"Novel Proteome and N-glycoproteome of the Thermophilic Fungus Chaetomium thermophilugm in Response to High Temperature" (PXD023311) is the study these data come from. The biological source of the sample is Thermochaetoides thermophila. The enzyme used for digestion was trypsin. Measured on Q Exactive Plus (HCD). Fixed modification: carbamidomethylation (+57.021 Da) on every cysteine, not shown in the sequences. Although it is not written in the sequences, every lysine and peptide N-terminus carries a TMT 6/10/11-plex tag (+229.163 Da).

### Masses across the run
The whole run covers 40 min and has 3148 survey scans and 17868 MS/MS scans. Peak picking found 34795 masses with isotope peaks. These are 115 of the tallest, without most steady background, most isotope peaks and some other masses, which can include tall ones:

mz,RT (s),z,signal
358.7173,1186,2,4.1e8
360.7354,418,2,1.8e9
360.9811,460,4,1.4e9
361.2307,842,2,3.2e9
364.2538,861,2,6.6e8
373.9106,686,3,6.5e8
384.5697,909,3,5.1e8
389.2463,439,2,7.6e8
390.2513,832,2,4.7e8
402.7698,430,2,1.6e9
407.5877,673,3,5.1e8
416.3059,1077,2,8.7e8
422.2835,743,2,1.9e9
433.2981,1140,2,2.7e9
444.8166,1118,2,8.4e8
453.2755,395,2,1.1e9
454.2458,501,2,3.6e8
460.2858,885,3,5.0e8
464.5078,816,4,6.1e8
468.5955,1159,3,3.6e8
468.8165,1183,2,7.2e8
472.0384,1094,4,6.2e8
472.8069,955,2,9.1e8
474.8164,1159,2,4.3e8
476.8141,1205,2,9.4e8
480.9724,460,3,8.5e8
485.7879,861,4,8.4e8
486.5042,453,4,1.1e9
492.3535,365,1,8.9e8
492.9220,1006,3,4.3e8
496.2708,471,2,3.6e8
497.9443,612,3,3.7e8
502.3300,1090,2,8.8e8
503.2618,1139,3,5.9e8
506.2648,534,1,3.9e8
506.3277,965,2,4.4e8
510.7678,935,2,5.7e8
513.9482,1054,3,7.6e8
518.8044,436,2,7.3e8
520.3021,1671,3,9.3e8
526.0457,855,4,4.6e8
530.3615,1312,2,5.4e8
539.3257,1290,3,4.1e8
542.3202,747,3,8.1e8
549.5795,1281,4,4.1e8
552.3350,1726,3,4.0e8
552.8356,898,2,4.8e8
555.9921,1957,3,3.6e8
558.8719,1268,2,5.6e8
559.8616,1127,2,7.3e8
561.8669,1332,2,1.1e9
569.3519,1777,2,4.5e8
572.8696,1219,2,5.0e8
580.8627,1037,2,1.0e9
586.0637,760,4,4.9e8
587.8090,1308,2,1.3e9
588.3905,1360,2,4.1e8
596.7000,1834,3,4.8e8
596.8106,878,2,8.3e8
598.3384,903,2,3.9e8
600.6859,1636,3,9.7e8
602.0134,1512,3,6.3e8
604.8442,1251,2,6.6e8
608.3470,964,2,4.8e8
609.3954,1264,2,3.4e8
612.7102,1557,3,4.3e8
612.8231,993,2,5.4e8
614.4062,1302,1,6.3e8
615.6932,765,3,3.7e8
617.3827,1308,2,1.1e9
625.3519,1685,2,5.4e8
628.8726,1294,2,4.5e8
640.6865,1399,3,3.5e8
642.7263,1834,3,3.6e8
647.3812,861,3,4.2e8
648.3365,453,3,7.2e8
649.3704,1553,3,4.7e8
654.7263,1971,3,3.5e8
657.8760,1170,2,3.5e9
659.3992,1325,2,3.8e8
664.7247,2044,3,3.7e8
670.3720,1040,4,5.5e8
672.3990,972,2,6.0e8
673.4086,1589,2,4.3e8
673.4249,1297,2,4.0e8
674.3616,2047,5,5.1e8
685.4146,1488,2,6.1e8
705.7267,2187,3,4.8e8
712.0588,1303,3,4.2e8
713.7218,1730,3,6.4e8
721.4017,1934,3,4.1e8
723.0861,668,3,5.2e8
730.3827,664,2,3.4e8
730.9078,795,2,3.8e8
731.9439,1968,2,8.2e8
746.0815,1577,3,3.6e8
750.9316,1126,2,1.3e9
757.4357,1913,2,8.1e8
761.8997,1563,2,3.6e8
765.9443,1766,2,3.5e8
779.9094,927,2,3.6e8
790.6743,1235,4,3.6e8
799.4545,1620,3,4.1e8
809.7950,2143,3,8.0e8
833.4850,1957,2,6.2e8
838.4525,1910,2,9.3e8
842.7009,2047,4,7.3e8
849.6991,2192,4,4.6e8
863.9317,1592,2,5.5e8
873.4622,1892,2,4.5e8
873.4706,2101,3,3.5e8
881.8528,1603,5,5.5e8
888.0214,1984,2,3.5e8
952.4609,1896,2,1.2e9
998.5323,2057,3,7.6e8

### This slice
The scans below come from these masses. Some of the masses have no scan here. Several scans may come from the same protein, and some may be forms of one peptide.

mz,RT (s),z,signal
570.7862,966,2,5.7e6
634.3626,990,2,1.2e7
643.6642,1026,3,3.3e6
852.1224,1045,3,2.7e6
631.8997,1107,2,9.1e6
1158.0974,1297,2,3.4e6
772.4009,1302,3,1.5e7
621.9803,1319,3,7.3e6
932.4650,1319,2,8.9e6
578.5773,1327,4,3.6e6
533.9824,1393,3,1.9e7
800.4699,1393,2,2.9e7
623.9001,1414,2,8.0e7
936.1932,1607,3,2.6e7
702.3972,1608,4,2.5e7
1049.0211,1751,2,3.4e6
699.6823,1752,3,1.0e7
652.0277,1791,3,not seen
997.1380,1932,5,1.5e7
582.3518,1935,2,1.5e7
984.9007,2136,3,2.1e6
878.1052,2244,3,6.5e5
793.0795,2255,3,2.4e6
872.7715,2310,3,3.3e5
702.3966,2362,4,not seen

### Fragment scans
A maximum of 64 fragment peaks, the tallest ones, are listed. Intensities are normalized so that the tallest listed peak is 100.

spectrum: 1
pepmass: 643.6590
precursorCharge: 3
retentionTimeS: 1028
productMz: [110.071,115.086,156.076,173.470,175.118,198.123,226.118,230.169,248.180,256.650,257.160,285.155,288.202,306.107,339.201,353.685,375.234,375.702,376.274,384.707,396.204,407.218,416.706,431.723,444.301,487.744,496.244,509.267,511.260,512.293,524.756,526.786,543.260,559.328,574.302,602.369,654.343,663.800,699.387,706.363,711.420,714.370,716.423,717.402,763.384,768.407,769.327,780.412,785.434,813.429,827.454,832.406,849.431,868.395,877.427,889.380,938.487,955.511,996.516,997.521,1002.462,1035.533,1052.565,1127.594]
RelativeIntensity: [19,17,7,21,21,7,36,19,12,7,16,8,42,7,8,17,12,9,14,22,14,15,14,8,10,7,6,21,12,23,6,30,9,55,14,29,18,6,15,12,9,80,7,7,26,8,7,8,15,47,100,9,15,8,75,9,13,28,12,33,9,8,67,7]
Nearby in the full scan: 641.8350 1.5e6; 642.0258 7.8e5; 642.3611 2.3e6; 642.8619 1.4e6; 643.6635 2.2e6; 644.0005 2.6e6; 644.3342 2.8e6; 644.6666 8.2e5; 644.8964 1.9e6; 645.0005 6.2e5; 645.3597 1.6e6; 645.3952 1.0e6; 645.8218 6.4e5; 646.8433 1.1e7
Best hit: TLDM[+15.9949]GNPQLAMHSIR 0.90
From: aspartyl aminopeptidase (CTHT_0070450, G0SHL4, Chaetomium thermophilum)
Fragment matches: 175.118 is y1+, 288.202 is y2+, 375.234 is y3+, 512.293 is y4+, 256.650 is y4++, 714.370 is y6+, 827.454 is y7+, 955.511 is y8+, 1052.565 is y9+, 526.786 is y9++, 444.301 is b2+, 559.328 is b3+, 706.363 is b4+, 763.384 is b5+, 877.427 is b6+, 938.487 is y8-NH3+, 1035.533 is y9-NH3+, 699.387 is b5-CH4SO+, 813.429 is b6-CH4SO+, 849.431 is a6+, 198.123 is int. PQ-CO, 226.118 is int. PQ, 339.201 is int. PQL, 110.071 is imm H, 230.169 is whole tag

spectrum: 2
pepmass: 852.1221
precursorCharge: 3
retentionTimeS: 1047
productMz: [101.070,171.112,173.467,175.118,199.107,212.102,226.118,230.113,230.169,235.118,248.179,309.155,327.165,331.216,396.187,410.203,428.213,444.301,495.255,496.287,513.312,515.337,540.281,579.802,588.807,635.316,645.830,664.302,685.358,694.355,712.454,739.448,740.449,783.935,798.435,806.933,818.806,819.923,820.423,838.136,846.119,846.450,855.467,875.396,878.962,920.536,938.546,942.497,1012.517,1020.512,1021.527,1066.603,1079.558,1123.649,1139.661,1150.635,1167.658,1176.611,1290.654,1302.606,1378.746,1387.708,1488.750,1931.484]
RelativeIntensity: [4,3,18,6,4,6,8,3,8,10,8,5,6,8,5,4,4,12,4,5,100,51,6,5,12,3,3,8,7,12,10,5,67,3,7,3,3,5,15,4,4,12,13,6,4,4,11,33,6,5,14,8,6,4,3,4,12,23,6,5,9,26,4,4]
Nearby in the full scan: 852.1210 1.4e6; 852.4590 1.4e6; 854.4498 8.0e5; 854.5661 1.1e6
Best hit: TLAPQPTQTPNPHSGIGDPLQR 0.99
From: Regulator of phospholipase D SRF1 (CTHT_0039160, G0S3W9, Chaetomium thermophilum)
Fragment matches: 175.118 is y1+, 513.312 is y4+, 685.358 is y6+, 855.467 is y8+, 942.497 is y9+, 1079.558 is y10+, 540.281 is y10++, 1176.611 is y11+, 588.807 is y11++, 1290.654 is y12+, 645.830 is y12++, 1387.708 is y13+, 694.355 is y13++, 1488.750 is y14+, 1020.512 is y19++, 331.216 is b1+, 444.301 is b2+, 515.337 is b3+, 740.449 is b5+, 938.546 is b7+, 1066.603 is b8+, 1167.658 is b9+, 1378.746 is b11+, 806.933 is b13++, 878.962 is b15++, 1021.527 is b18++, 496.287 is y4-NH3+, 579.802 is y11-H2O++, 920.536 is b7-H2O+, 1150.635 is b9-NH3+, 1012.517 is b18-H2O++, 712.454 is a5+, 1139.661 is a9+, 846.119 is parent-H2O+++, 846.450 is parent-NH3+++, 171.112 is int. GI, 199.107 is int. PT, 212.102 is int. PN, 226.118 is int. PQ, 230.113 is int. TQ, 235.118 is int. PH, 309.155 is int. PNP, 327.165 is int. QPT, 410.203 is int. TPNP, 428.213 is int. PTQT, 101.070 is imm Q, 230.169 is whole tag

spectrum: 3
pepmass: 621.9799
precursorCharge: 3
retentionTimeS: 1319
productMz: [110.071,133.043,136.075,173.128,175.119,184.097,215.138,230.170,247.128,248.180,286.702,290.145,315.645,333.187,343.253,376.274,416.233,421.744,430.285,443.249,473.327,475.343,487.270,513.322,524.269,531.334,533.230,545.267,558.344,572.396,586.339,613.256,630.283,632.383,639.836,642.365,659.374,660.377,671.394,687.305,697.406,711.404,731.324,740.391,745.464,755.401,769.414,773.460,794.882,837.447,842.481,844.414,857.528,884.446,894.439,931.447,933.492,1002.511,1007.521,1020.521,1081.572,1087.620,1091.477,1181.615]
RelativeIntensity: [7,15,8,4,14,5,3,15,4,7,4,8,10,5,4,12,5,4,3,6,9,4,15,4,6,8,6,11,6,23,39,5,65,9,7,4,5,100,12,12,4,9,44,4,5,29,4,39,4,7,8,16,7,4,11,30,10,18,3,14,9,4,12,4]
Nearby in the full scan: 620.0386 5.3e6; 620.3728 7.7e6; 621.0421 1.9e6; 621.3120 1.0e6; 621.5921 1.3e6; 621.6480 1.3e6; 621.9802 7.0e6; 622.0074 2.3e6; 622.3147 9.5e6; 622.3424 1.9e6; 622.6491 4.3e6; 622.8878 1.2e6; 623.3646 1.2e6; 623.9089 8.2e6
Best hit: LSTEICSITPNEDR 0.99
From: RNB domain-containing protein (CTHT_0027950, G0S7F4, Chaetomium thermophilum)
Fragment matches: 175.119 is y1+, 290.145 is y2+, 533.230 is y4+, 630.283 is y5+, 315.645 is y5++, 731.324 is y6+, 844.414 is y7+, 931.447 is y8+, 1091.477 is y9+, 343.253 is b1+, 430.285 is b2+, 531.334 is b3+, 660.377 is b4+, 773.460 is b5+, 933.492 is b6+, 1020.521 is b7+, 613.256 is y5-NH3+, 513.322 is b3-H2O+, 642.365 is b4-H2O+, 1002.511 is b7-H2O+, 632.383 is a4+, 745.464 is a5+, 215.138 is int. IT, 133.043 is imm C(cam), 230.170 is whole tag
Further peaks fit a co-eluting peptide: ADAVPPSLEPLPDSAR [z=3] - 333.187 is y3+, 416.233 is b2+, 487.270 is b3+, 545.267 is y5+, 586.339 is b4+, 755.401 is y7+, 884.446 is y8+, 1181.615 is y11+

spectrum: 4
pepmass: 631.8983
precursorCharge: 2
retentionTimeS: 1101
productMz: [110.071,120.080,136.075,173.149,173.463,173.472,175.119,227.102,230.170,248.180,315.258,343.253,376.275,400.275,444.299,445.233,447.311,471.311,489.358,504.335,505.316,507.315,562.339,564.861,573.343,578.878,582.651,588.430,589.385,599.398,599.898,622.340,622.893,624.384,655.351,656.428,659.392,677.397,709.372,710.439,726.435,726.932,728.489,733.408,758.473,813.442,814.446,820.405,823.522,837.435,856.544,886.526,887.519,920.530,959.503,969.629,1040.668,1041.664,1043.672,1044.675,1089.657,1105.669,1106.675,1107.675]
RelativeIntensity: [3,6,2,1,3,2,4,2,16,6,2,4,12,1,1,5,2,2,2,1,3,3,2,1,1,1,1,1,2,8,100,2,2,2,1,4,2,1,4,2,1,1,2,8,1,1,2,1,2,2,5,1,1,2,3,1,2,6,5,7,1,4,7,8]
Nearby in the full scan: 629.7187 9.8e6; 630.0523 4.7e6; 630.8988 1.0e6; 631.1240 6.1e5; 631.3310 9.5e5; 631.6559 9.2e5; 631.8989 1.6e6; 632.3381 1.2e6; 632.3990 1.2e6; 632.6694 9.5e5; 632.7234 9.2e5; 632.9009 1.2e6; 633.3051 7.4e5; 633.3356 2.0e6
Best hit: LGAGM[+15.9949]VIK 0.90
From: peptidylprolyl isomerase (CTHT_0048110, G0SAX2, Chaetomium thermophilum)
Fragment matches: 376.275 is y1+, 489.358 is y2+, 588.430 is y3+, 343.253 is b1+, 400.275 is b2+, 471.311 is b3+, 887.519 is b7+, 728.489 is y5-CH4SO+, 856.544 is y7-CH4SO+, 710.439 is b6-CH4SO+, 823.522 is b7-CH4SO+, 315.258 is a1+, 599.898 is parent-CH4SO++, 622.893 is parent-H2O++, 230.170 is whole tag

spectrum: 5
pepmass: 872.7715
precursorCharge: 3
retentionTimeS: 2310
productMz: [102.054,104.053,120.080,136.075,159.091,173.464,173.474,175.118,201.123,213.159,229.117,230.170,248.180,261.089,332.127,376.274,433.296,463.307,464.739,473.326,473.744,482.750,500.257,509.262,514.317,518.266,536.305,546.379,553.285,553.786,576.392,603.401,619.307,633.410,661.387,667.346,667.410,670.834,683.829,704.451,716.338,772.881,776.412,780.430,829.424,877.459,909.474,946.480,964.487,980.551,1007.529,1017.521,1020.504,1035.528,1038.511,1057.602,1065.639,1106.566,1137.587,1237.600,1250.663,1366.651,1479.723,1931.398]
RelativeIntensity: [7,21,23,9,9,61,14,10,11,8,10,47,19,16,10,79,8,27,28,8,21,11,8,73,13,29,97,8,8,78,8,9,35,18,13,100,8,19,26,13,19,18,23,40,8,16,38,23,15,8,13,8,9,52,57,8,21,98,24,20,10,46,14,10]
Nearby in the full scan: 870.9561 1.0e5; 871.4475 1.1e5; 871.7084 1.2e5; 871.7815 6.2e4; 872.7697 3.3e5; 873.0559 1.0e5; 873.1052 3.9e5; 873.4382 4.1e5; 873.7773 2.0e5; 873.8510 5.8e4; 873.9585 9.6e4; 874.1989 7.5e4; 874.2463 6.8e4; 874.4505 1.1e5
Best hit: GNLFDTSAAMELVEELMCK 0.99
From: RNB domain-containing protein (CTHT_0027950, G0S7F4, Chaetomium thermophilum)
Fragment matches: 376.274 is y1+, 536.305 is y2+, 667.346 is y3+, 780.430 is y4+, 909.474 is y5+, 1038.511 is y6+, 1137.587 is y7+, 1250.663 is y8+, 514.317 is b3+, 661.387 is b4+, 776.412 is b5+, 877.459 is b6+, 964.487 is b7+, 1035.528 is b8+, 1106.566 is b9+, 1237.600 is b10+, 1366.651 is b11+, 1479.723 is b12+, 1020.504 is y6-H2O+, 946.480 is b7-H2O+, 1017.521 is b8-H2O+, 1007.529 is a8+, 201.123 is int. VE-CO, 213.159 is int. LV, 229.117 is int. VE, 261.089 is int. ME, 332.127 is int. AME, 102.054 is imm E, 104.053 is imm M, 120.080 is imm F, 230.170 is whole tag

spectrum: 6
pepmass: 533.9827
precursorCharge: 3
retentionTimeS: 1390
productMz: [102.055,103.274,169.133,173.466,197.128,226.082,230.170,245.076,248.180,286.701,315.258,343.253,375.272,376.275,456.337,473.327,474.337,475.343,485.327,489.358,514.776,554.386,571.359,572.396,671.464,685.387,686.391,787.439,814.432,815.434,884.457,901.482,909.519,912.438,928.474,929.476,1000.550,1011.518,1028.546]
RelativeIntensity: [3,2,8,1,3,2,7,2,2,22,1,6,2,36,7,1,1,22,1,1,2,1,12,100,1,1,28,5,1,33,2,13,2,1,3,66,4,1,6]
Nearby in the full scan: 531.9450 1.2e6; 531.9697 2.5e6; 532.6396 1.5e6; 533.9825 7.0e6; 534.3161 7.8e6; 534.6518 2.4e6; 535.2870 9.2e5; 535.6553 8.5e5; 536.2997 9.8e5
Best hit: LLDDENVPVK 0.99
From: RNB domain-containing protein (CTHT_0027950, G0S7F4, Chaetomium thermophilum)
Fragment matches: 376.275 is y1+, 475.343 is y2+, 572.396 is y3+, 286.701 is y3++, 671.464 is y4+, 343.253 is b1+, 456.337 is b2+, 571.359 is b3+, 686.391 is b4+, 815.434 is b5+, 929.476 is b6+, 1028.546 is b7+, 554.386 is y3-H2O+, 1011.518 is b7-NH3+, 315.258 is a1+, 787.439 is a5+, 901.482 is a6+, 1000.550 is a7+, 169.133 is int. VP-CO, 197.128 is int. VP, 245.076 is int. DE, 102.055 is imm E, 230.170 is whole tag

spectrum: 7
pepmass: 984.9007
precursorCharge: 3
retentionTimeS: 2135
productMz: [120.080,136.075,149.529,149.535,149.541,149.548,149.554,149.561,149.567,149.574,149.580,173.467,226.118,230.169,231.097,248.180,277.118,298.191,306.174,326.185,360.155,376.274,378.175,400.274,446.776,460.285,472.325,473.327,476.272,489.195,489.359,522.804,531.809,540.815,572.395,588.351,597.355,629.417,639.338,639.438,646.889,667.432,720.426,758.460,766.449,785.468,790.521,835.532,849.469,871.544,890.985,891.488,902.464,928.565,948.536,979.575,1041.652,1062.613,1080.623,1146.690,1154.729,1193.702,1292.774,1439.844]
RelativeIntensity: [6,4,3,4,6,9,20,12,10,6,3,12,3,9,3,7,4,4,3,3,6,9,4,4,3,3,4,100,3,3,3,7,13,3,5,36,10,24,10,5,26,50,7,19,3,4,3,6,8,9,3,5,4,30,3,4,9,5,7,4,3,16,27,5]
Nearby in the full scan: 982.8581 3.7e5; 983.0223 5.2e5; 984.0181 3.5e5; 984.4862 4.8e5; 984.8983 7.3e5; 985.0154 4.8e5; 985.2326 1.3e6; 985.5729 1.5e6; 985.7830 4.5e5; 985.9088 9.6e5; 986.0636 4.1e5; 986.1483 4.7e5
Best hit: AVGPIPAGSTLVFETELIGIEGVPK 0.99
From: peptidylprolyl isomerase (CTHT_0048110, G0SAX2, Chaetomium thermophilum)
Fragment matches: 376.274 is y1+, 473.327 is y2+, 572.395 is y3+, 629.417 is y4+, 758.460 is y5+, 871.544 is y6+, 928.565 is y7+, 1041.652 is y8+, 1154.729 is y9+, 400.274 is b2+, 667.432 is b5+, 979.575 is b9+, 1080.623 is b10+, 1193.702 is b11+, 1292.774 is b12+, 1439.844 is b13+, 1062.613 is b10-H2O+, 639.438 is a5+, 226.118 is int. PAG, 231.097 is int. ET, 277.118 is int. FE, 120.080 is imm F, 230.169 is whole tag

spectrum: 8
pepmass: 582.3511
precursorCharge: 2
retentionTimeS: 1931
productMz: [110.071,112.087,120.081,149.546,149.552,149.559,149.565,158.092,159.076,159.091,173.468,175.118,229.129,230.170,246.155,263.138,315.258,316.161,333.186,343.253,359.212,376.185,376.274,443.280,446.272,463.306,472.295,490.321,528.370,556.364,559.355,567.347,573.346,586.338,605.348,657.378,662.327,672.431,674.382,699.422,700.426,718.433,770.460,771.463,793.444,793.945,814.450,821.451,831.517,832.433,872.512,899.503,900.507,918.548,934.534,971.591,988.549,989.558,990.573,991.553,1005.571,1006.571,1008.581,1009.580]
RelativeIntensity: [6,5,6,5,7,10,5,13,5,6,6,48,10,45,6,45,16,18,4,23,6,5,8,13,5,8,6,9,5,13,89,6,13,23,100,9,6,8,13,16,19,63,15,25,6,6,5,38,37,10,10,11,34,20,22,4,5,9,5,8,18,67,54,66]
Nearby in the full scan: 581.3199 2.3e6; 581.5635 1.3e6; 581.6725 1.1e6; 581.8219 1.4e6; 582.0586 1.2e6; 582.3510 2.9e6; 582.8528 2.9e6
Best hit: LFDLISAR 0.99
From: Uncharacterized protein (CTHT_0054380, G0SBQ2, Chaetomium thermophilum)
Fragment matches: 175.118 is y1+, 246.155 is y2+, 333.186 is y3+, 446.272 is y4+, 559.355 is y5+, 674.382 is y6+, 821.451 is y7+, 343.253 is b1+, 490.321 is b2+, 605.348 is b3+, 718.433 is b4+, 831.517 is b5+, 918.548 is b6+, 158.092 is y1-NH3+, 229.129 is y2-NH3+, 316.161 is y3-NH3+, 700.426 is b4-H2O+, 315.258 is a1+, 573.346 is parent-H2O++, 159.076 is int. SA, 376.185 is int. FDL, 112.087 is imm R-NH3, 120.081 is imm F, 230.170 is whole tag

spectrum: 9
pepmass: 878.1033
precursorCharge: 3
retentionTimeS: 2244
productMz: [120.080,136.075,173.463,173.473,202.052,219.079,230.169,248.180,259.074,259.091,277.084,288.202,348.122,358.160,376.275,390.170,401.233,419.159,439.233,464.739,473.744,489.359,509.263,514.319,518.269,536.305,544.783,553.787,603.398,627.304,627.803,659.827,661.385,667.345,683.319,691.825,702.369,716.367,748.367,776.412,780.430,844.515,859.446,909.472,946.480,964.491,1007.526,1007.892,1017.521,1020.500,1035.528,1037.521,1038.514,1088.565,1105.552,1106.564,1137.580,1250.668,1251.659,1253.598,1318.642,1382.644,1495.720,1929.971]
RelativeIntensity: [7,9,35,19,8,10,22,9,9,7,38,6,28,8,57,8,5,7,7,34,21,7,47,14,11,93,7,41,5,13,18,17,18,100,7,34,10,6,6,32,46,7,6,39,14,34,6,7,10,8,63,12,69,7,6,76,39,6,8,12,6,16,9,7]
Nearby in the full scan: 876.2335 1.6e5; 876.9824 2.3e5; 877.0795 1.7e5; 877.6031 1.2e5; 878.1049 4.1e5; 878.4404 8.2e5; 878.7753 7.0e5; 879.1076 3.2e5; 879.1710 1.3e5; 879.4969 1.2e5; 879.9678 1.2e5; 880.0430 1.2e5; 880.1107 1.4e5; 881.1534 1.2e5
Relative to scan 5, the neutral mass is about 16.00 Da heavier. The peaks in common include scan 5's y1+, y2+, y3+, y4+, y5+, y6+, y7+ and y8+. Moved by the same mass: that scan's b10+ to 1253.598, b11+ to 1382.644, b12+ to 1495.720.
Best hit: GNLFDTSAAM[+15.9949]ELVEELMCK 0.99
From: RNB domain-containing protein (CTHT_0027950, G0S7F4, Chaetomium thermophilum)
Fragment matches: 376.275 is y1+, 536.305 is y2+, 667.345 is y3+, 780.430 is y4+, 909.472 is y5+, 1038.514 is y6+, 1137.580 is y7+, 1250.668 is y8+, 401.233 is b2+, 514.319 is b3+, 661.385 is b4+, 776.412 is b5+, 964.491 is b7+, 1035.528 is b8+, 1106.564 is b9+, 1253.598 is b10+, 1382.644 is b11+, 1495.720 is b12+, 1020.500 is y6-H2O+, 859.446 is b6-H2O+, 946.480 is b7-H2O+, 1017.521 is b8-H2O+, 1318.642 is b11-CH4SO+, 1007.526 is a8+, 219.079 is int. AM[+15.9949], 259.074 is int. M[+15.9949]E-H2O, 259.091 is int. EE, 277.084 is int. M[+15.9949]E, 348.122 is int. AM[+15.9949]E, 358.160 is int. VEE, 390.170 is int. M[+15.9949]EL, 419.159 is int. AAM[+15.9949]E, 120.080 is imm F, 230.169 is whole tag

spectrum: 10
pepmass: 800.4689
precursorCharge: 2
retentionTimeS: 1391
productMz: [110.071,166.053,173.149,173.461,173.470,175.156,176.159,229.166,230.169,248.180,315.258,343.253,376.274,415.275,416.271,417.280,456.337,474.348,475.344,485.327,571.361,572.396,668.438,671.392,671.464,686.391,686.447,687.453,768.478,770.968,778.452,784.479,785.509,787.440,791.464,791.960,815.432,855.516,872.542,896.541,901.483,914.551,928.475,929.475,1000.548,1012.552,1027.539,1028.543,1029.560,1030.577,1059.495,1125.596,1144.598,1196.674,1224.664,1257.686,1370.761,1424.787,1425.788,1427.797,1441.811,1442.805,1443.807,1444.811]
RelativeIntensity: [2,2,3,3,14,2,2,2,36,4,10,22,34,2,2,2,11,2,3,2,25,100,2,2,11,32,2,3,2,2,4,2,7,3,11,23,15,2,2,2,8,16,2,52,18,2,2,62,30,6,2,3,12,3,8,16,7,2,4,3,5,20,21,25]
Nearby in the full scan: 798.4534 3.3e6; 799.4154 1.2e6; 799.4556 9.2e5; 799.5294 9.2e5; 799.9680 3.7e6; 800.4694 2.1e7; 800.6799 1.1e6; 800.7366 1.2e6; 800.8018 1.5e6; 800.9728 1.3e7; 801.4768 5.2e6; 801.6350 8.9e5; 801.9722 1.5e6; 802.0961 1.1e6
The same neutral mass as scan 6, at another charge and at about the same time. Recurring here: scan 6's b4+, b5+, b6+, b7+, y1+, y2+, y3+ and y4+.
Best hit: LLDDENVPVK 0.99
From: RNB domain-containing protein (CTHT_0027950, G0S7F4, Chaetomium thermophilum)
Fragment matches: 376.274 is y1+, 475.344 is y2+, 572.396 is y3+, 671.464 is y4+, 785.509 is y5+, 914.551 is y6+, 1144.598 is y8+, 1257.686 is y9+, 343.253 is b1+, 456.337 is b2+, 571.361 is b3+, 686.391 is b4+, 815.432 is b5+, 929.475 is b6+, 1028.543 is b7+, 1125.596 is b8+, 1224.664 is b9+, 768.478 is y5-NH3+, 896.541 is y6-H2O+, 1012.552 is y7-NH3+, 315.258 is a1+, 787.440 is a5+, 901.483 is a6+, 1000.548 is a7+, 1196.674 is a9+, 791.464 is parent-H2O++, 791.960 is parent-NH3++, 230.169 is whole tag

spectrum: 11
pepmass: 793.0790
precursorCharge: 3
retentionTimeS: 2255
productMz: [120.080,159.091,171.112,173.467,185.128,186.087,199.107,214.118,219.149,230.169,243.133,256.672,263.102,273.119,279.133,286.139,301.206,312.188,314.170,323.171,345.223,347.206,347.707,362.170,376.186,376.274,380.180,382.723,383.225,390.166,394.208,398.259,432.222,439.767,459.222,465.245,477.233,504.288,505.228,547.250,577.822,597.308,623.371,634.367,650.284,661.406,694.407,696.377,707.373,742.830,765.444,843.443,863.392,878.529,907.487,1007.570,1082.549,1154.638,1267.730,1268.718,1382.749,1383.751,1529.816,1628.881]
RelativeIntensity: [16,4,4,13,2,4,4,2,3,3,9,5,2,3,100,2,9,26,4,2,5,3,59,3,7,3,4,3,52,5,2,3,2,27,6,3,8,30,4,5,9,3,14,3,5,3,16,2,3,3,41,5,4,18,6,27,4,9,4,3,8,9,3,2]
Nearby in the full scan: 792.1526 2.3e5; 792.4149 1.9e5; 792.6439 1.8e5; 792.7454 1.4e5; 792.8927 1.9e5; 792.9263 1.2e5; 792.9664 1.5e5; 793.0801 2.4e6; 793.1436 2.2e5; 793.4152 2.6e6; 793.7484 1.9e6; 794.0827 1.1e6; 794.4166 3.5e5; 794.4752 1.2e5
Best hit: APPQAALEFLDFVNASPTPY 0.99
From: aspartyl aminopeptidase (CTHT_0070450, G0SHL4, Chaetomium thermophilum)
Fragment matches: 279.133 is y2+, 380.180 is y3+, 477.233 is y4+, 301.206 is b1+, 398.259 is b2+, 623.371 is b4+, 694.407 is b5+, 765.444 is b6+, 878.529 is b7+, 1007.570 is b8+, 1154.638 is b9+, 1267.730 is b10+, 1382.749 is b11+, 1529.816 is b12+, 1628.881 is b13+, 362.170 is y3-H2O+, 459.222 is y4-H2O+, 171.112 is int. PT-CO, 185.128 is int. AL, 186.087 is int. NA, 199.107 is int. PT, 214.118 is int. VN, 243.133 is int. LE, 263.102 is int. DF, 273.119 is int. NAS, 286.139 is int. SPT, 314.170 is int. ALE, 323.171 is int. PPQ, 376.186 is int. FLD, 394.208 is int. PPQA, 432.222 is int. FVNA, 465.245 is int. PPQAA, 505.228 is int. EFLD, 120.080 is imm F, 230.169 is whole tag, 1383.751 is b11+ 13C

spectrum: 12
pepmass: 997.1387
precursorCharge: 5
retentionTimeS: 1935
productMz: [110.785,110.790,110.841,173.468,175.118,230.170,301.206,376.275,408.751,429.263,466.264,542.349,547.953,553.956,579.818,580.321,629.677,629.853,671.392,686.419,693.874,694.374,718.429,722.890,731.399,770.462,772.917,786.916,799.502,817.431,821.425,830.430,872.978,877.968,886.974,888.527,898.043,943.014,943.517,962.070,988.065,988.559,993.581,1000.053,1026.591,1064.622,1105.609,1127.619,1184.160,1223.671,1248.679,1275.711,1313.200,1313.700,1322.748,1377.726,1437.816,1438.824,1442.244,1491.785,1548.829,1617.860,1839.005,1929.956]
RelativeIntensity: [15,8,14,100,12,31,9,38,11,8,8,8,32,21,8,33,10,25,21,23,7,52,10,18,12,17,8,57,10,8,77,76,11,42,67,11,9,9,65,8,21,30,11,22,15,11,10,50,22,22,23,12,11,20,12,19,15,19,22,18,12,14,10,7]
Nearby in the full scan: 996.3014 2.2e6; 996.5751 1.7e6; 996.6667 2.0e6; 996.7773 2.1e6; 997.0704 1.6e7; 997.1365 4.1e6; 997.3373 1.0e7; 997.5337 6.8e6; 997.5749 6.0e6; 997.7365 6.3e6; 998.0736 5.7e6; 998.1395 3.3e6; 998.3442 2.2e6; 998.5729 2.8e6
Best hit: KNDDVEVEGQSLLLVEEEEISDEQKPLYAGHIVAVIER with an M+1 precursor 0.99
From: RNB domain-containing protein (CTHT_0027950, G0S7F4, Chaetomium thermophilum)
Fragment matches: 175.118 is y1+, 686.419 is y6+, 799.502 is y7+, 993.581 is y9+, 1064.622 is y10+, 1437.816 is y13+, 898.043 is y14++, 962.070 is y15++, 1026.591 is y16++, 1127.619 is y18++, 1184.160 is y19++, 1248.679 is y20++, 1313.200 is y21++, 1377.726 is y22++, 1442.244 is y23++, 1491.785 is y24++, 408.751 is b3++, 466.264 is b4++, 580.321 is b6++, 629.853 is b7++, 694.374 is b8++, 722.890 is b9++, 786.916 is b10++, 830.430 is b11++, 886.974 is b12++, 943.517 is b13++, 1000.053 is b14++, 1322.748 is y12-H2O+, 821.425 is b11-H2O++, 877.968 is b12-H2O++, 1105.609 is b16-NH3++, 230.170 is whole tag, 1313.700 is y21++ 13C, 1438.824 is y13+ 13C

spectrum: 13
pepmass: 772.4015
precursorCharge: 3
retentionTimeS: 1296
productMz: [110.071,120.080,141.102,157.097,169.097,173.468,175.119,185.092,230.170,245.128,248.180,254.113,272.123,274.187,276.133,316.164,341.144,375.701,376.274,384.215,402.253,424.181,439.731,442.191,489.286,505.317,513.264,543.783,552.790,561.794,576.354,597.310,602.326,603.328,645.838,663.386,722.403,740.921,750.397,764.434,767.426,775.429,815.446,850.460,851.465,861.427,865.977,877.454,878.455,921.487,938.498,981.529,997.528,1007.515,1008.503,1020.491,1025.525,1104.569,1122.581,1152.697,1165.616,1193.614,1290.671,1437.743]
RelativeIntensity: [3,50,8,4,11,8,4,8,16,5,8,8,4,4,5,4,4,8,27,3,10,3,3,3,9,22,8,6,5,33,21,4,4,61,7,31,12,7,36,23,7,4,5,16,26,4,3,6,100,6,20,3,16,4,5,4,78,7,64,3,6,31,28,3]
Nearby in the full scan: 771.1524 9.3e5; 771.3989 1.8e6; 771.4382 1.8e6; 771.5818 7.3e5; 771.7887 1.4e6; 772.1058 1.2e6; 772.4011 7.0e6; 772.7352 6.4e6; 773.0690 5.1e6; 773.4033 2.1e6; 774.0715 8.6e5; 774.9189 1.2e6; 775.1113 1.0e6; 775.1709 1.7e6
Best hit: TASNFQFPAPSSSTSAEK 0.99
From: RNB domain-containing protein (CTHT_0027950, G0S7F4, Chaetomium thermophilum)
Fragment matches: 376.274 is y1+, 505.317 is y2+, 576.354 is y3+, 663.386 is y4+, 764.434 is y5+, 851.465 is y6+, 938.498 is y7+, 513.264 is y8++, 561.794 is y9++, 597.310 is y10++, 645.838 is y11++, 1437.743 is y12+, 402.253 is b2+, 489.286 is b3+, 603.328 is b4+, 750.397 is b5+, 878.455 is b6+, 1025.525 is b7+, 1122.581 is b8+, 1193.614 is b9+, 1290.671 is b10+, 552.790 is y9-H2O++, 861.427 is b6-NH3+, 1007.515 is b7-H2O+, 1008.503 is b7-NH3+, 1104.569 is b8-H2O+, 722.403 is a5+, 850.460 is a6+, 997.528 is a7+, 1165.616 is a9+, 141.102 is int. PA-CO, 157.097 is int. PS-CO, 169.097 is int. PA, 185.092 is int. PS, 245.128 is int. FP, 254.113 is int. PSS-H2O, 272.123 is int. PSS, 276.133 is int. FQ, 316.164 is int. FPA, 120.080 is imm F, 230.170 is whole tag

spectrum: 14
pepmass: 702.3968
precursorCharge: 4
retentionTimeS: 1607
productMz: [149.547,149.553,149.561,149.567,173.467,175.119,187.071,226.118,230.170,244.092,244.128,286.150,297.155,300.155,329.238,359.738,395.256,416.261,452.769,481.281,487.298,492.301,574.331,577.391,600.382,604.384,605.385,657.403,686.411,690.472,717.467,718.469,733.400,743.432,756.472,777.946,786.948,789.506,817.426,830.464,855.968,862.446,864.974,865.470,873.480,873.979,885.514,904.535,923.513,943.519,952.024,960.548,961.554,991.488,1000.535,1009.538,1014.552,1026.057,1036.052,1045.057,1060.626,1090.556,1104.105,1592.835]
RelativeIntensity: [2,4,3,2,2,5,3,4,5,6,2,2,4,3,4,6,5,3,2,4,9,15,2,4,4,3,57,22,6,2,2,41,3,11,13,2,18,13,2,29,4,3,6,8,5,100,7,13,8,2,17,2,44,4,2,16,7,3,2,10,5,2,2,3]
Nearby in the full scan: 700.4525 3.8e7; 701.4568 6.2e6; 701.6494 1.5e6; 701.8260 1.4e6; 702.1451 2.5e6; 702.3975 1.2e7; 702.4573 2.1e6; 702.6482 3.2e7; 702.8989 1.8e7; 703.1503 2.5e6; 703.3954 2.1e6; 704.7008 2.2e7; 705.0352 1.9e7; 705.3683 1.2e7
Best hit: VYIIADGVSSSNKEEVGIALQR 0.99
From: Isochorismatase-like domain-containing protein (CTHT_0024050, G0S546, Chaetomium thermophilum)
Fragment matches: 175.119 is y1+, 416.261 is y3+, 487.298 is y4+, 600.382 is y5+, 657.403 is y6+, 756.472 is y7+, 885.514 is y8+, 1014.552 is y9+, 686.411 is y10++, 743.432 is y11++, 786.948 is y12++, 830.464 is y13++, 873.979 is y14++, 923.513 is y15++, 952.024 is y16++, 1009.538 is y17++, 1045.057 is y18++, 329.238 is b1+, 492.301 is b2+, 605.385 is b3+, 718.469 is b4+, 789.506 is b5+, 904.535 is b6+, 961.554 is b7+, 1060.626 is b8+, 1026.057 is b15++, 1104.105 is b17++, 286.150 is y2-NH3+, 777.946 is y12-H2O++, 864.974 is y14-H2O++, 865.470 is y14-NH3++, 943.519 is y16-NH3++, 1000.535 is y17-H2O++, 1036.052 is y18-H2O++, 577.391 is a3+, 690.472 is a4+, 187.071 is int. AD, 226.118 is int. GVS-H2O, 244.092 is int. ADG, 244.128 is int. GVS, 300.155 is int. IAD, 230.170 is whole tag

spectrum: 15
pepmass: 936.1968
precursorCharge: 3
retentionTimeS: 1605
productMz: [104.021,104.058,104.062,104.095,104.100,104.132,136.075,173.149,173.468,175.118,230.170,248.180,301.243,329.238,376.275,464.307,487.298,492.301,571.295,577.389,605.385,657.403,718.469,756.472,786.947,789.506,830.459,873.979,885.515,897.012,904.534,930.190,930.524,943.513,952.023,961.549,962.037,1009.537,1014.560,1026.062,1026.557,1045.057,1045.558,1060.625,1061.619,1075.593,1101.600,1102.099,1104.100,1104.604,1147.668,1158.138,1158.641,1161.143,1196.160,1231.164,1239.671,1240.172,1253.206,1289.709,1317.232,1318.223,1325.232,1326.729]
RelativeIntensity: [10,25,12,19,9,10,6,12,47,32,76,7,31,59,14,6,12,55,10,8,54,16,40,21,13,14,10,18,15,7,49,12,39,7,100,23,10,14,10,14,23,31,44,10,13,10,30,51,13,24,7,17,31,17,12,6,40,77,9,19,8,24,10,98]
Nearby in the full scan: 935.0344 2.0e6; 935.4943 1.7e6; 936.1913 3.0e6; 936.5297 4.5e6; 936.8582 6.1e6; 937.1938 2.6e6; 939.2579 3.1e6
The same neutral mass as scan 14, in a different charge state and at about the same time. Shared peaks include that scan's y8+, y9+, y12++, y13++, y14++, y16++, y17++ and y18++.
Best hit: VYIIADGVSSSNKEEVGIALQR 0.99
From: Isochorismatase-like domain-containing protein (CTHT_0024050, G0S546, Chaetomium thermophilum)
Fragment matches: 175.118 is y1+, 487.298 is y4+, 657.403 is y6+, 756.472 is y7+, 885.515 is y8+, 1014.560 is y9+, 786.947 is y12++, 830.459 is y13++, 873.979 is y14++, 952.023 is y16++, 1009.537 is y17++, 1045.057 is y18++, 1101.600 is y19++, 1158.138 is y20++, 1239.671 is y21++, 329.238 is b1+, 492.301 is b2+, 605.385 is b3+, 718.469 is b4+, 789.506 is b5+, 904.534 is b6+, 961.549 is b7+, 1060.625 is b8+, 897.012 is b13++, 1026.062 is b15++, 1075.593 is b16++, 1104.100 is b17++, 1196.160 is b19++, 943.513 is y16-NH3++, 1231.164 is y21-NH3++, 301.243 is a1+, 464.307 is a2+, 577.389 is a3+, 930.190 is parent-H2O+++, 930.524 is parent-NH3+++, 136.075 is imm Y, 230.170 is whole tag, 1026.557 is b15++ 13C, 1045.558 is y18++ 13C, 1102.099 is y19++ 13C, 1104.604 is b17++ 13C, 1158.641 is y20++ 13C, 1240.172 is y21++ 13C

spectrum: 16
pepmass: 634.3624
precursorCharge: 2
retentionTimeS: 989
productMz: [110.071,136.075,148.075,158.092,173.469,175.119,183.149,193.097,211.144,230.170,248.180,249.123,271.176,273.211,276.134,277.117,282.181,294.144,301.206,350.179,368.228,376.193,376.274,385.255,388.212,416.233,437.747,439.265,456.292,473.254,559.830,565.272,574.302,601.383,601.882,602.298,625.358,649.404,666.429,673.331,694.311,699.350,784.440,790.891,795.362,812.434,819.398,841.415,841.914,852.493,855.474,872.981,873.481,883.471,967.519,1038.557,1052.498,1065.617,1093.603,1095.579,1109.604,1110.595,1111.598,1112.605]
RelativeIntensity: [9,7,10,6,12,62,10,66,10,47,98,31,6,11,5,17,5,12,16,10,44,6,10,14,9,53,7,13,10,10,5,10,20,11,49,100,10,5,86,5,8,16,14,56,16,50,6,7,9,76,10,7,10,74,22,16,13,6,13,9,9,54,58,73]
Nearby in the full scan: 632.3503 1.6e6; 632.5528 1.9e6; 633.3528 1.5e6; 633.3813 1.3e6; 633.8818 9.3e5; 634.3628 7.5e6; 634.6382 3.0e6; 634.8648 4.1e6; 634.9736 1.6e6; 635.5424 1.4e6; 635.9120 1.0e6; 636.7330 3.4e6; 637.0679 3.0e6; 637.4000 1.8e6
Best hit: ADGEPIAPLR 0.99
From: RNB domain-containing protein (CTHT_0027950, G0S7F4, Chaetomium thermophilum)
Fragment matches: 175.119 is y1+, 385.255 is y3+, 456.292 is y4+, 666.429 is y6+, 852.493 is y8+, 967.519 is y9+, 301.206 is b1+, 416.233 is b2+, 473.254 is b3+, 602.298 is b4+, 699.350 is b5+, 812.434 is b6+, 883.471 is b7+, 1093.603 is b9+, 158.092 is y1-NH3+, 271.176 is y2-NH3+, 368.228 is y3-NH3+, 439.265 is y4-NH3+, 649.404 is y6-NH3+, 273.211 is a1+, 574.302 is a4+, 784.440 is a6+, 855.474 is a7+, 1065.617 is a9+, 625.358 is parent-H2O++, 183.149 is int. PI-CO, 211.144 is int. PI, 282.181 is int. PIA, 230.170 is whole tag

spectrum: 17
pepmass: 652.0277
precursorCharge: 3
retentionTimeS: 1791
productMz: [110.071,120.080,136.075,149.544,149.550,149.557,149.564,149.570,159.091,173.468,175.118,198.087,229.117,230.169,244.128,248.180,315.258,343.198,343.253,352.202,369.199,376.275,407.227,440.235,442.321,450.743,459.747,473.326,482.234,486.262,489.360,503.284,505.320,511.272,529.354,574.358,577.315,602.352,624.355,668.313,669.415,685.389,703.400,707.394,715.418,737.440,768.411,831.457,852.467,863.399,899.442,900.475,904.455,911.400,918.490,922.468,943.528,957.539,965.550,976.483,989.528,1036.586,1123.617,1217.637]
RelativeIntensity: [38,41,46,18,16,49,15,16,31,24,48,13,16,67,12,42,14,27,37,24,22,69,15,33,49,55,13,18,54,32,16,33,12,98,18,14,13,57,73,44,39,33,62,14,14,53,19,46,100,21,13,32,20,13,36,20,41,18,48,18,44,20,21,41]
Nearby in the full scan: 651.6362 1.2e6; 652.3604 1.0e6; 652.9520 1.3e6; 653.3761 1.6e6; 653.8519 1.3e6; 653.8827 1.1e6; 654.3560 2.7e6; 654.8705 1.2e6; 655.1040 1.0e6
Best hit: ICVTQSALDLLAAGHR 0.99
From: Isochorismatase-like domain-containing protein (CTHT_0024050, G0S546, Chaetomium thermophilum)
Fragment matches: 175.118 is y1+, 369.199 is y3+, 440.235 is y4+, 511.272 is y5+, 624.355 is y6+, 737.440 is y7+, 852.467 is y8+, 965.550 is y9+, 1036.586 is y10+, 1123.617 is y11+, 343.253 is b1+, 503.284 is b2+, 602.352 is b3+, 703.400 is b4+, 831.457 is b5+, 918.490 is b6+, 989.528 is b7+, 1217.637 is b9+, 685.389 is b4-H2O+, 900.475 is b6-H2O+, 315.258 is a1+, 574.358 is a3+, 229.117 is int. LD, 110.071 is imm H, 230.169 is whole tag

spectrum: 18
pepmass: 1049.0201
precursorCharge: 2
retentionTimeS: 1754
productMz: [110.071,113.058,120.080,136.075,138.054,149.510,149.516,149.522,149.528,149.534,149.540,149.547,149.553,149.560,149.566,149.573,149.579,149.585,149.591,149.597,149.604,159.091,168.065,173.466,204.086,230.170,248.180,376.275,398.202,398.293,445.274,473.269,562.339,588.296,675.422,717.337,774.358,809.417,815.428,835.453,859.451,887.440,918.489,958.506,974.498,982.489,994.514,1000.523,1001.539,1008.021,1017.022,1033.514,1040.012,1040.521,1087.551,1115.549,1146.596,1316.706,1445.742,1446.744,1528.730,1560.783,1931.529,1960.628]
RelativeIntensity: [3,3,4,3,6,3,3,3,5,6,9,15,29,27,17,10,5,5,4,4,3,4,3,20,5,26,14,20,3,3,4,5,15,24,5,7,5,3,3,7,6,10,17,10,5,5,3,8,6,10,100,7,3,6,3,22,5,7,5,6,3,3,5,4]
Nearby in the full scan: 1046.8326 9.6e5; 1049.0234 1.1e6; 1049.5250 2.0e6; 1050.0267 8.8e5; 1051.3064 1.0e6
Best hit: GWDEGLLDM[+15.9949]CIGEK 0.99
From: peptidylprolyl isomerase (CTHT_0048110, G0SAX2, Chaetomium thermophilum)
Fragment matches: 376.275 is y1+, 562.339 is y3+, 675.422 is y4+, 835.453 is y5+, 982.489 is y6+, 473.269 is b2+, 588.296 is b3+, 717.337 is b4+, 774.358 is b5+, 887.440 is b6+, 1000.523 is b7+, 1115.549 is b8+, 918.489 is y6-CH4SO+, 1033.514 is y7-CH4SO+, 1146.596 is y8-CH4SO+, 1316.706 is y10-CH4SO+, 1445.742 is y11-CH4SO+, 1528.730 is b12-CH4SO+, 445.274 is a2+, 859.451 is a6+, 1087.551 is a8+, 1017.022 is parent-CH4SO++, 1040.012 is parent-H2O++, 159.091 is imm W, 230.170 is whole tag, 1040.521 is parent-H2O++ 13C, 1446.744 is y11-CH4SO+ 13C

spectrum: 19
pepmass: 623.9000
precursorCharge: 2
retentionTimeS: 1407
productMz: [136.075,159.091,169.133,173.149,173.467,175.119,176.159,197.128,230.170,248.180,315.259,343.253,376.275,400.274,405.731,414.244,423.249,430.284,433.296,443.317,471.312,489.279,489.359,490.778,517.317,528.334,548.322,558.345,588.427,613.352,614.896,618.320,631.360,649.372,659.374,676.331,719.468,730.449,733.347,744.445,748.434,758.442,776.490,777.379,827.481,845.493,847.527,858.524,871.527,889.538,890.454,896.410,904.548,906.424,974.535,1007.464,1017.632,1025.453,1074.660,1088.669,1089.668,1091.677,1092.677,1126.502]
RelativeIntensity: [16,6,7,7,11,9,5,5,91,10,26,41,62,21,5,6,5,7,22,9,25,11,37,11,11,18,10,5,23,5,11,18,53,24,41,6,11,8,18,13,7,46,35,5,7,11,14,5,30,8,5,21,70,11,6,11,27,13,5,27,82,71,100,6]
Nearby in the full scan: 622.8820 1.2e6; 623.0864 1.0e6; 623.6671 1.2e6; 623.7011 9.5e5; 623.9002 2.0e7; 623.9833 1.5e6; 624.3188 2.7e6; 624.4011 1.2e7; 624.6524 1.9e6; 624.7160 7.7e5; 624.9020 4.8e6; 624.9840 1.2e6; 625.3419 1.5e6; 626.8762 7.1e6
Against scan 4, this peptide measures about 16.00 Da lighter. The peaks in common include scan 4's b1+, b2+, b3+, y1+, y2+ and y3+. Shifted by that mass: that scan's b7+ to 871.527.
Best hit: LGAGMVIK 0.99
From: peptidylprolyl isomerase (CTHT_0048110, G0SAX2, Chaetomium thermophilum)
Fragment matches: 376.275 is y1+, 489.359 is y2+, 588.427 is y3+, 719.468 is y4+, 776.490 is y5+, 847.527 is y6+, 904.548 is y7+, 343.253 is b1+, 400.274 is b2+, 471.312 is b3+, 528.334 is b4+, 659.374 is b5+, 758.442 is b6+, 871.527 is b7+, 315.259 is a1+, 443.317 is a3+, 730.449 is a6+, 614.896 is parent-H2O++, 230.170 is whole tag
Further peaks fit a co-eluting peptide: SLSNLTEYDESLNR [z=3] - 175.119 is y1+, 430.284 is b2+, 489.279 is y4+, 517.317 is b3+, 618.320 is y5+, 631.360 is b4+, 733.347 is y6+, 744.445 is b5+, 845.493 is b6+, 896.410 is y7+, 974.535 is b7+, 1025.453 is y8+, 1126.502 is y9+

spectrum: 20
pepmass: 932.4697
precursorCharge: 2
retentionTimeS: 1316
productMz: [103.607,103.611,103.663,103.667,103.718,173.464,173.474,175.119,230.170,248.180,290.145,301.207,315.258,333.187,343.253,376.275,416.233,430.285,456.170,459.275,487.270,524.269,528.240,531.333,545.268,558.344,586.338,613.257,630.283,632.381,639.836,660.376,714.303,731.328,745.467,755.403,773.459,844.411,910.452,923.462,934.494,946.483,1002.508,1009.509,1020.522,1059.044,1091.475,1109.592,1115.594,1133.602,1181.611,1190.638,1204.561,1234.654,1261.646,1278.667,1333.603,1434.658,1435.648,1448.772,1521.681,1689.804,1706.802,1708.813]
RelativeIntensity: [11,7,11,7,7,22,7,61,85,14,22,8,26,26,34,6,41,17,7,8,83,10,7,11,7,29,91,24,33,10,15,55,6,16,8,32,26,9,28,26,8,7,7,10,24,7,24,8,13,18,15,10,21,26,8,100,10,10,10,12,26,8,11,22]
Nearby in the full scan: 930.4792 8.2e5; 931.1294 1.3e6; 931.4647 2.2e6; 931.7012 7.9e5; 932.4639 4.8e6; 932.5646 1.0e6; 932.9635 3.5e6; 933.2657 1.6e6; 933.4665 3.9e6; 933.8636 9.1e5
Same neutral mass as scan 3, in a different charge state and at about the same time. Recurring here: that scan's b5+, b7+, y1+, y2+, y5+, y6+, y7+ and y9+.
Best hit: LSTEICSITPNEDR 0.99
From: RNB domain-containing protein (CTHT_0027950, G0S7F4, Chaetomium thermophilum)
Fragment matches: 175.119 is y1+, 290.145 is y2+, 630.283 is y5+, 731.328 is y6+, 844.411 is y7+, 1091.475 is y9+, 1204.561 is y10+, 1333.603 is y11+, 1434.658 is y12+, 1521.681 is y13+, 343.253 is b1+, 430.285 is b2+, 531.333 is b3+, 660.376 is b4+, 773.459 is b5+, 1020.522 is b7+, 1133.602 is b8+, 1234.654 is b9+, 1689.804 is b13+, 613.257 is y5-NH3+, 714.303 is y6-NH3+, 1002.508 is b7-H2O+, 1115.594 is b8-H2O+, 315.258 is a1+, 632.381 is a4+, 745.467 is a5+, 923.462 is parent-H2O++, 456.170 is int. PNED, 230.170 is whole tag
Further peaks fit a co-eluting peptide: ADAVPPSLEPLPDSAR [z=2] - 333.187 is y3+, 416.233 is b2+, 487.270 is b3+, 545.268 is y5+, 586.338 is b4+, 755.403 is y7+, 1181.611 is y11+, 1278.667 is y12+, 1448.772 is y14+

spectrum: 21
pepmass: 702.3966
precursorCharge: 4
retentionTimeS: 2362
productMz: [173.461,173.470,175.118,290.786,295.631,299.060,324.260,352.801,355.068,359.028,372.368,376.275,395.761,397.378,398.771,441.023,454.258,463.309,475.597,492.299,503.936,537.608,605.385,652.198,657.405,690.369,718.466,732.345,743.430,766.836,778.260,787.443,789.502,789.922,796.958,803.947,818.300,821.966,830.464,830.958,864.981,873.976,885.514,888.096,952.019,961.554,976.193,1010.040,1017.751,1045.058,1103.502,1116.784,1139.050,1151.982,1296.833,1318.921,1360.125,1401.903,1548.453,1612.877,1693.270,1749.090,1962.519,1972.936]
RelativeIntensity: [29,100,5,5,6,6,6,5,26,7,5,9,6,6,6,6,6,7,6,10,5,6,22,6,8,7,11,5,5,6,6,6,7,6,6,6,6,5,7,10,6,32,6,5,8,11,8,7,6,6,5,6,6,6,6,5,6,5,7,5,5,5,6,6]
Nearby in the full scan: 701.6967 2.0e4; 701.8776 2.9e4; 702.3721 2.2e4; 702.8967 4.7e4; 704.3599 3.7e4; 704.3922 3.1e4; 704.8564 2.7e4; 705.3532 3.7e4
The same precursor as scan 14, but 13 min later. Shared peaks include that scan's y1+, y6+, y8+, y11++, y13++, y14++, y16++ and y18++.
Best hit: VYIIADGVSSSNKEEVGIALQR 0.99
From: Isochorismatase-like domain-containing protein (CTHT_0024050, G0S546, Chaetomium thermophilum)
Fragment matches: 175.118 is y1+, 657.405 is y6+, 885.514 is y8+, 743.430 is y11++, 830.464 is y13++, 873.976 is y14++, 952.019 is y16++, 1045.058 is y18++, 492.299 is b2+, 605.385 is b3+, 718.466 is b4+, 789.502 is b5+, 961.554 is b7+, 864.981 is y14-H2O++, 830.958 is y13++ 13C

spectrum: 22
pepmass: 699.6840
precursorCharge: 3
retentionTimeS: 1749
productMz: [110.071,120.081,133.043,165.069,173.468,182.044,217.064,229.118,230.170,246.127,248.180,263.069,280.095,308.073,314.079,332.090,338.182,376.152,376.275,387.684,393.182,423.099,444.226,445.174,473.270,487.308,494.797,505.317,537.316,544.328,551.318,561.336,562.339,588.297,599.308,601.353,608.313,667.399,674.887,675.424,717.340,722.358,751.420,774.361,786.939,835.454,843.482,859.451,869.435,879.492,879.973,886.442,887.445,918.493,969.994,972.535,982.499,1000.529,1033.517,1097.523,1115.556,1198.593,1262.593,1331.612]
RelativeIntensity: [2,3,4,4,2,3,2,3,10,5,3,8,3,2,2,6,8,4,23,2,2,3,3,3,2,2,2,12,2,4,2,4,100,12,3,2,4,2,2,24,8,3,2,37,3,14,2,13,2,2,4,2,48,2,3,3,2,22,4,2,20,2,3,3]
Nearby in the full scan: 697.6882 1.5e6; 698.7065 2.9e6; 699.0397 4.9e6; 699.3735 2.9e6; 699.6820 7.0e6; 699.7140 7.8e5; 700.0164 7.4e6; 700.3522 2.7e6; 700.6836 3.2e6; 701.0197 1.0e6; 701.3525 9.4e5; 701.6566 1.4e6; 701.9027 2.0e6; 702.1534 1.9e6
The same neutral mass as scan 18, at another charge and at about the same time. Shared peaks include scan 18's b5+, b6+, b7+, b8+, y1+, y3+, y4+ and y5+.
Best hit: GWDEGLLDM[+15.9949]CIGEK 0.99
From: peptidylprolyl isomerase (CTHT_0048110, G0SAX2, Chaetomium thermophilum)
Fragment matches: 376.275 is y1+, 505.317 is y2+, 562.339 is y3+, 675.424 is y4+, 835.454 is y5+, 1097.523 is y7+, 473.270 is b2+, 588.297 is b3+, 717.340 is b4+, 774.361 is b5+, 887.445 is b6+, 1000.529 is b7+, 1115.556 is b8+, 1262.593 is b9+, 487.308 is y2-H2O+, 544.328 is y3-H2O+, 918.493 is y6-CH4SO+, 1033.517 is y7-CH4SO+, 869.435 is b6-H2O+, 1198.593 is b9-CH4SO+, 859.451 is a6+, 972.535 is a7+, 229.118 is int. LD, 263.069 is int. DM[+15.9949], 308.073 is int. M[+15.9949]C, 376.152 is int. LDM[+15.9949], 423.099 is int. DM[+15.9949]C, 133.043 is imm C(cam), 230.170 is whole tag

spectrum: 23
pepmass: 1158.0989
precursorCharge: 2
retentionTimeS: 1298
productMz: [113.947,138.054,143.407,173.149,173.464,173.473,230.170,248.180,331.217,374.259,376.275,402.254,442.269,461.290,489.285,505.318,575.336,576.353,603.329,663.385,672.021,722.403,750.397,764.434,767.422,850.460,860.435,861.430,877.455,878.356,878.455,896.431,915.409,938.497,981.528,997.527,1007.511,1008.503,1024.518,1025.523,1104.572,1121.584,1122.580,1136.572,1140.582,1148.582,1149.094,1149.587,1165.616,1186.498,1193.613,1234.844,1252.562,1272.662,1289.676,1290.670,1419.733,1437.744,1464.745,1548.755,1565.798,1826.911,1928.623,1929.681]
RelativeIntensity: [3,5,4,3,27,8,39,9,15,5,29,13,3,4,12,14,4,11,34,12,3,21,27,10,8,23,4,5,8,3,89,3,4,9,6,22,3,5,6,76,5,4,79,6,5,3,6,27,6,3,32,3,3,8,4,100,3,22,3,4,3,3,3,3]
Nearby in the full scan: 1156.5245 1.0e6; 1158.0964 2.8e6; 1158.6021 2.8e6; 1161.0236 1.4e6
Same neutral mass as scan 13, at another charge and at about the same time. The peaks in common include that scan's b10+, y1+, y2+, y3+, y4+, y5+, y7+ and y12+.
Best hit: TASNFQFPAPSSSTSAEK 0.99
From: RNB domain-containing protein (CTHT_0027950, G0S7F4, Chaetomium thermophilum)
Fragment matches: 376.275 is y1+, 505.318 is y2+, 576.353 is y3+, 663.385 is y4+, 764.434 is y5+, 938.497 is y7+, 1437.744 is y12+, 1565.798 is y13+, 1826.911 is y15+, 331.217 is b1+, 402.254 is b2+, 489.285 is b3+, 603.329 is b4+, 750.397 is b5+, 878.455 is b6+, 1025.523 is b7+, 1122.580 is b8+, 1193.613 is b9+, 1290.670 is b10+, 1419.733 is y12-H2O+, 861.430 is b6-NH3+, 1007.511 is b7-H2O+, 1008.503 is b7-NH3+, 1104.572 is b8-H2O+, 1272.662 is b10-H2O+, 374.259 is a2+, 461.290 is a3+, 575.336 is a4+, 722.403 is a5+, 850.460 is a6+, 997.527 is a7+, 1165.616 is a9+, 1149.094 is parent-H2O++, 1149.587 is parent-NH3++, 230.170 is whole tag

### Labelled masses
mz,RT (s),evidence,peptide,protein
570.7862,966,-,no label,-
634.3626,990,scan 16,ADGEPIAPLR,RNB domain-containing protein (G0S7F4)
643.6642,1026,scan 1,TLDM[+15.9949]GNPQLAMHSIR,aspartyl aminopeptidase (G0SHL4)
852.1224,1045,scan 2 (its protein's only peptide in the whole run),TLAPQPTQTPNPHSGIGDPLQR,Regulator of phospholipase D SRF1 (G0S3W9) (rests on one peptide)
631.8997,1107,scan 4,LGAGM[+15.9949]VIK,peptidylprolyl isomerase (G0SAX2)
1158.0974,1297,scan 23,TASNFQFPAPSSSTSAEK,RNB domain-containing protein (G0S7F4)
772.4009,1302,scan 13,TASNFQFPAPSSSTSAEK,RNB domain-containing protein (G0S7F4)
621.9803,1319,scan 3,LSTEICSITPNEDR,RNB domain-containing protein (G0S7F4)
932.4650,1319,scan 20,LSTEICSITPNEDR,RNB domain-containing protein (G0S7F4)
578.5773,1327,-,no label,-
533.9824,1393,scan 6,LLDDENVPVK,RNB domain-containing protein (G0S7F4)
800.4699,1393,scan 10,LLDDENVPVK,RNB domain-containing protein (G0S7F4)
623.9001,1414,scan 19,LGAGMVIK,peptidylprolyl isomerase (G0SAX2)
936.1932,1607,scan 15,VYIIADGVSSSNKEEVGIALQR,Isochorismatase-like domain-containing protein (G0S546)
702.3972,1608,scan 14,VYIIADGVSSSNKEEVGIALQR,Isochorismatase-like domain-containing protein (G0S546)
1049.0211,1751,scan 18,GWDEGLLDM[+15.9949]CIGEK,peptidylprolyl isomerase (G0SAX2)
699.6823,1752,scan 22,GWDEGLLDM[+15.9949]CIGEK,peptidylprolyl isomerase (G0SAX2)
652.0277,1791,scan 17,ICVTQSALDLLAAGHR,Isochorismatase-like domain-containing protein (G0S546)
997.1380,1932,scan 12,KNDDVEVEGQSLLLVEEEEISDEQKPLYAGHIVAVIER with an M+1 precursor,RNB domain-containing protein (G0S7F4)
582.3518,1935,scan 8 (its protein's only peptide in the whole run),LFDLISAR,Uncharacterized protein (G0SBQ2) (rests on one peptide)
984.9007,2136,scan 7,AVGPIPAGSTLVFETELIGIEGVPK,peptidylprolyl isomerase (G0SAX2)
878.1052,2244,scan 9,GNLFDTSAAM[+15.9949]ELVEELMCK,RNB domain-containing protein (G0S7F4)
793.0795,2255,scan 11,APPQAALEFLDFVNASPTPY,aspartyl aminopeptidase (G0SHL4)
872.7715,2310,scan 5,GNLFDTSAAMELVEELMCK,RNB domain-containing protein (G0S7F4)
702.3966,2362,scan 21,VYIIADGVSSSNKEEVGIALQR,Isochorismatase-like domain-containing protein (G0S546)

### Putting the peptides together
- Scans 1 and 11: 2 peptides of aspartyl aminopeptidase (CTHT_0070450, G0SHL4, Chaetomium thermophilum). These scans cover residues 2-21 and 438-452 of its 484 residues.
- Scans 3, 5, 6, 9, 10, 12, 13, 16, 20 and 23: 6 peptides of RNB domain-containing protein (CTHT_0027950, G0S7F4, Chaetomium thermophilum). These scans cover residues 195-212, 536-573, 806-819, 895-904 and 908-936 of its 1348 residues.
- Scans 4, 7, 18, 19 and 22: 3 peptides of peptidylprolyl isomerase (CTHT_0048110, G0SAX2, Chaetomium thermophilum). These scans cover residues 73-94 and 109-133 of its 144 residues.
- Scans 14, 15, 17 and 21: 2 peptides of Isochorismatase-like domain-containing protein (CTHT_0024050, G0S546, Chaetomium thermophilum). These scans cover residues 121-158 of its 211 residues.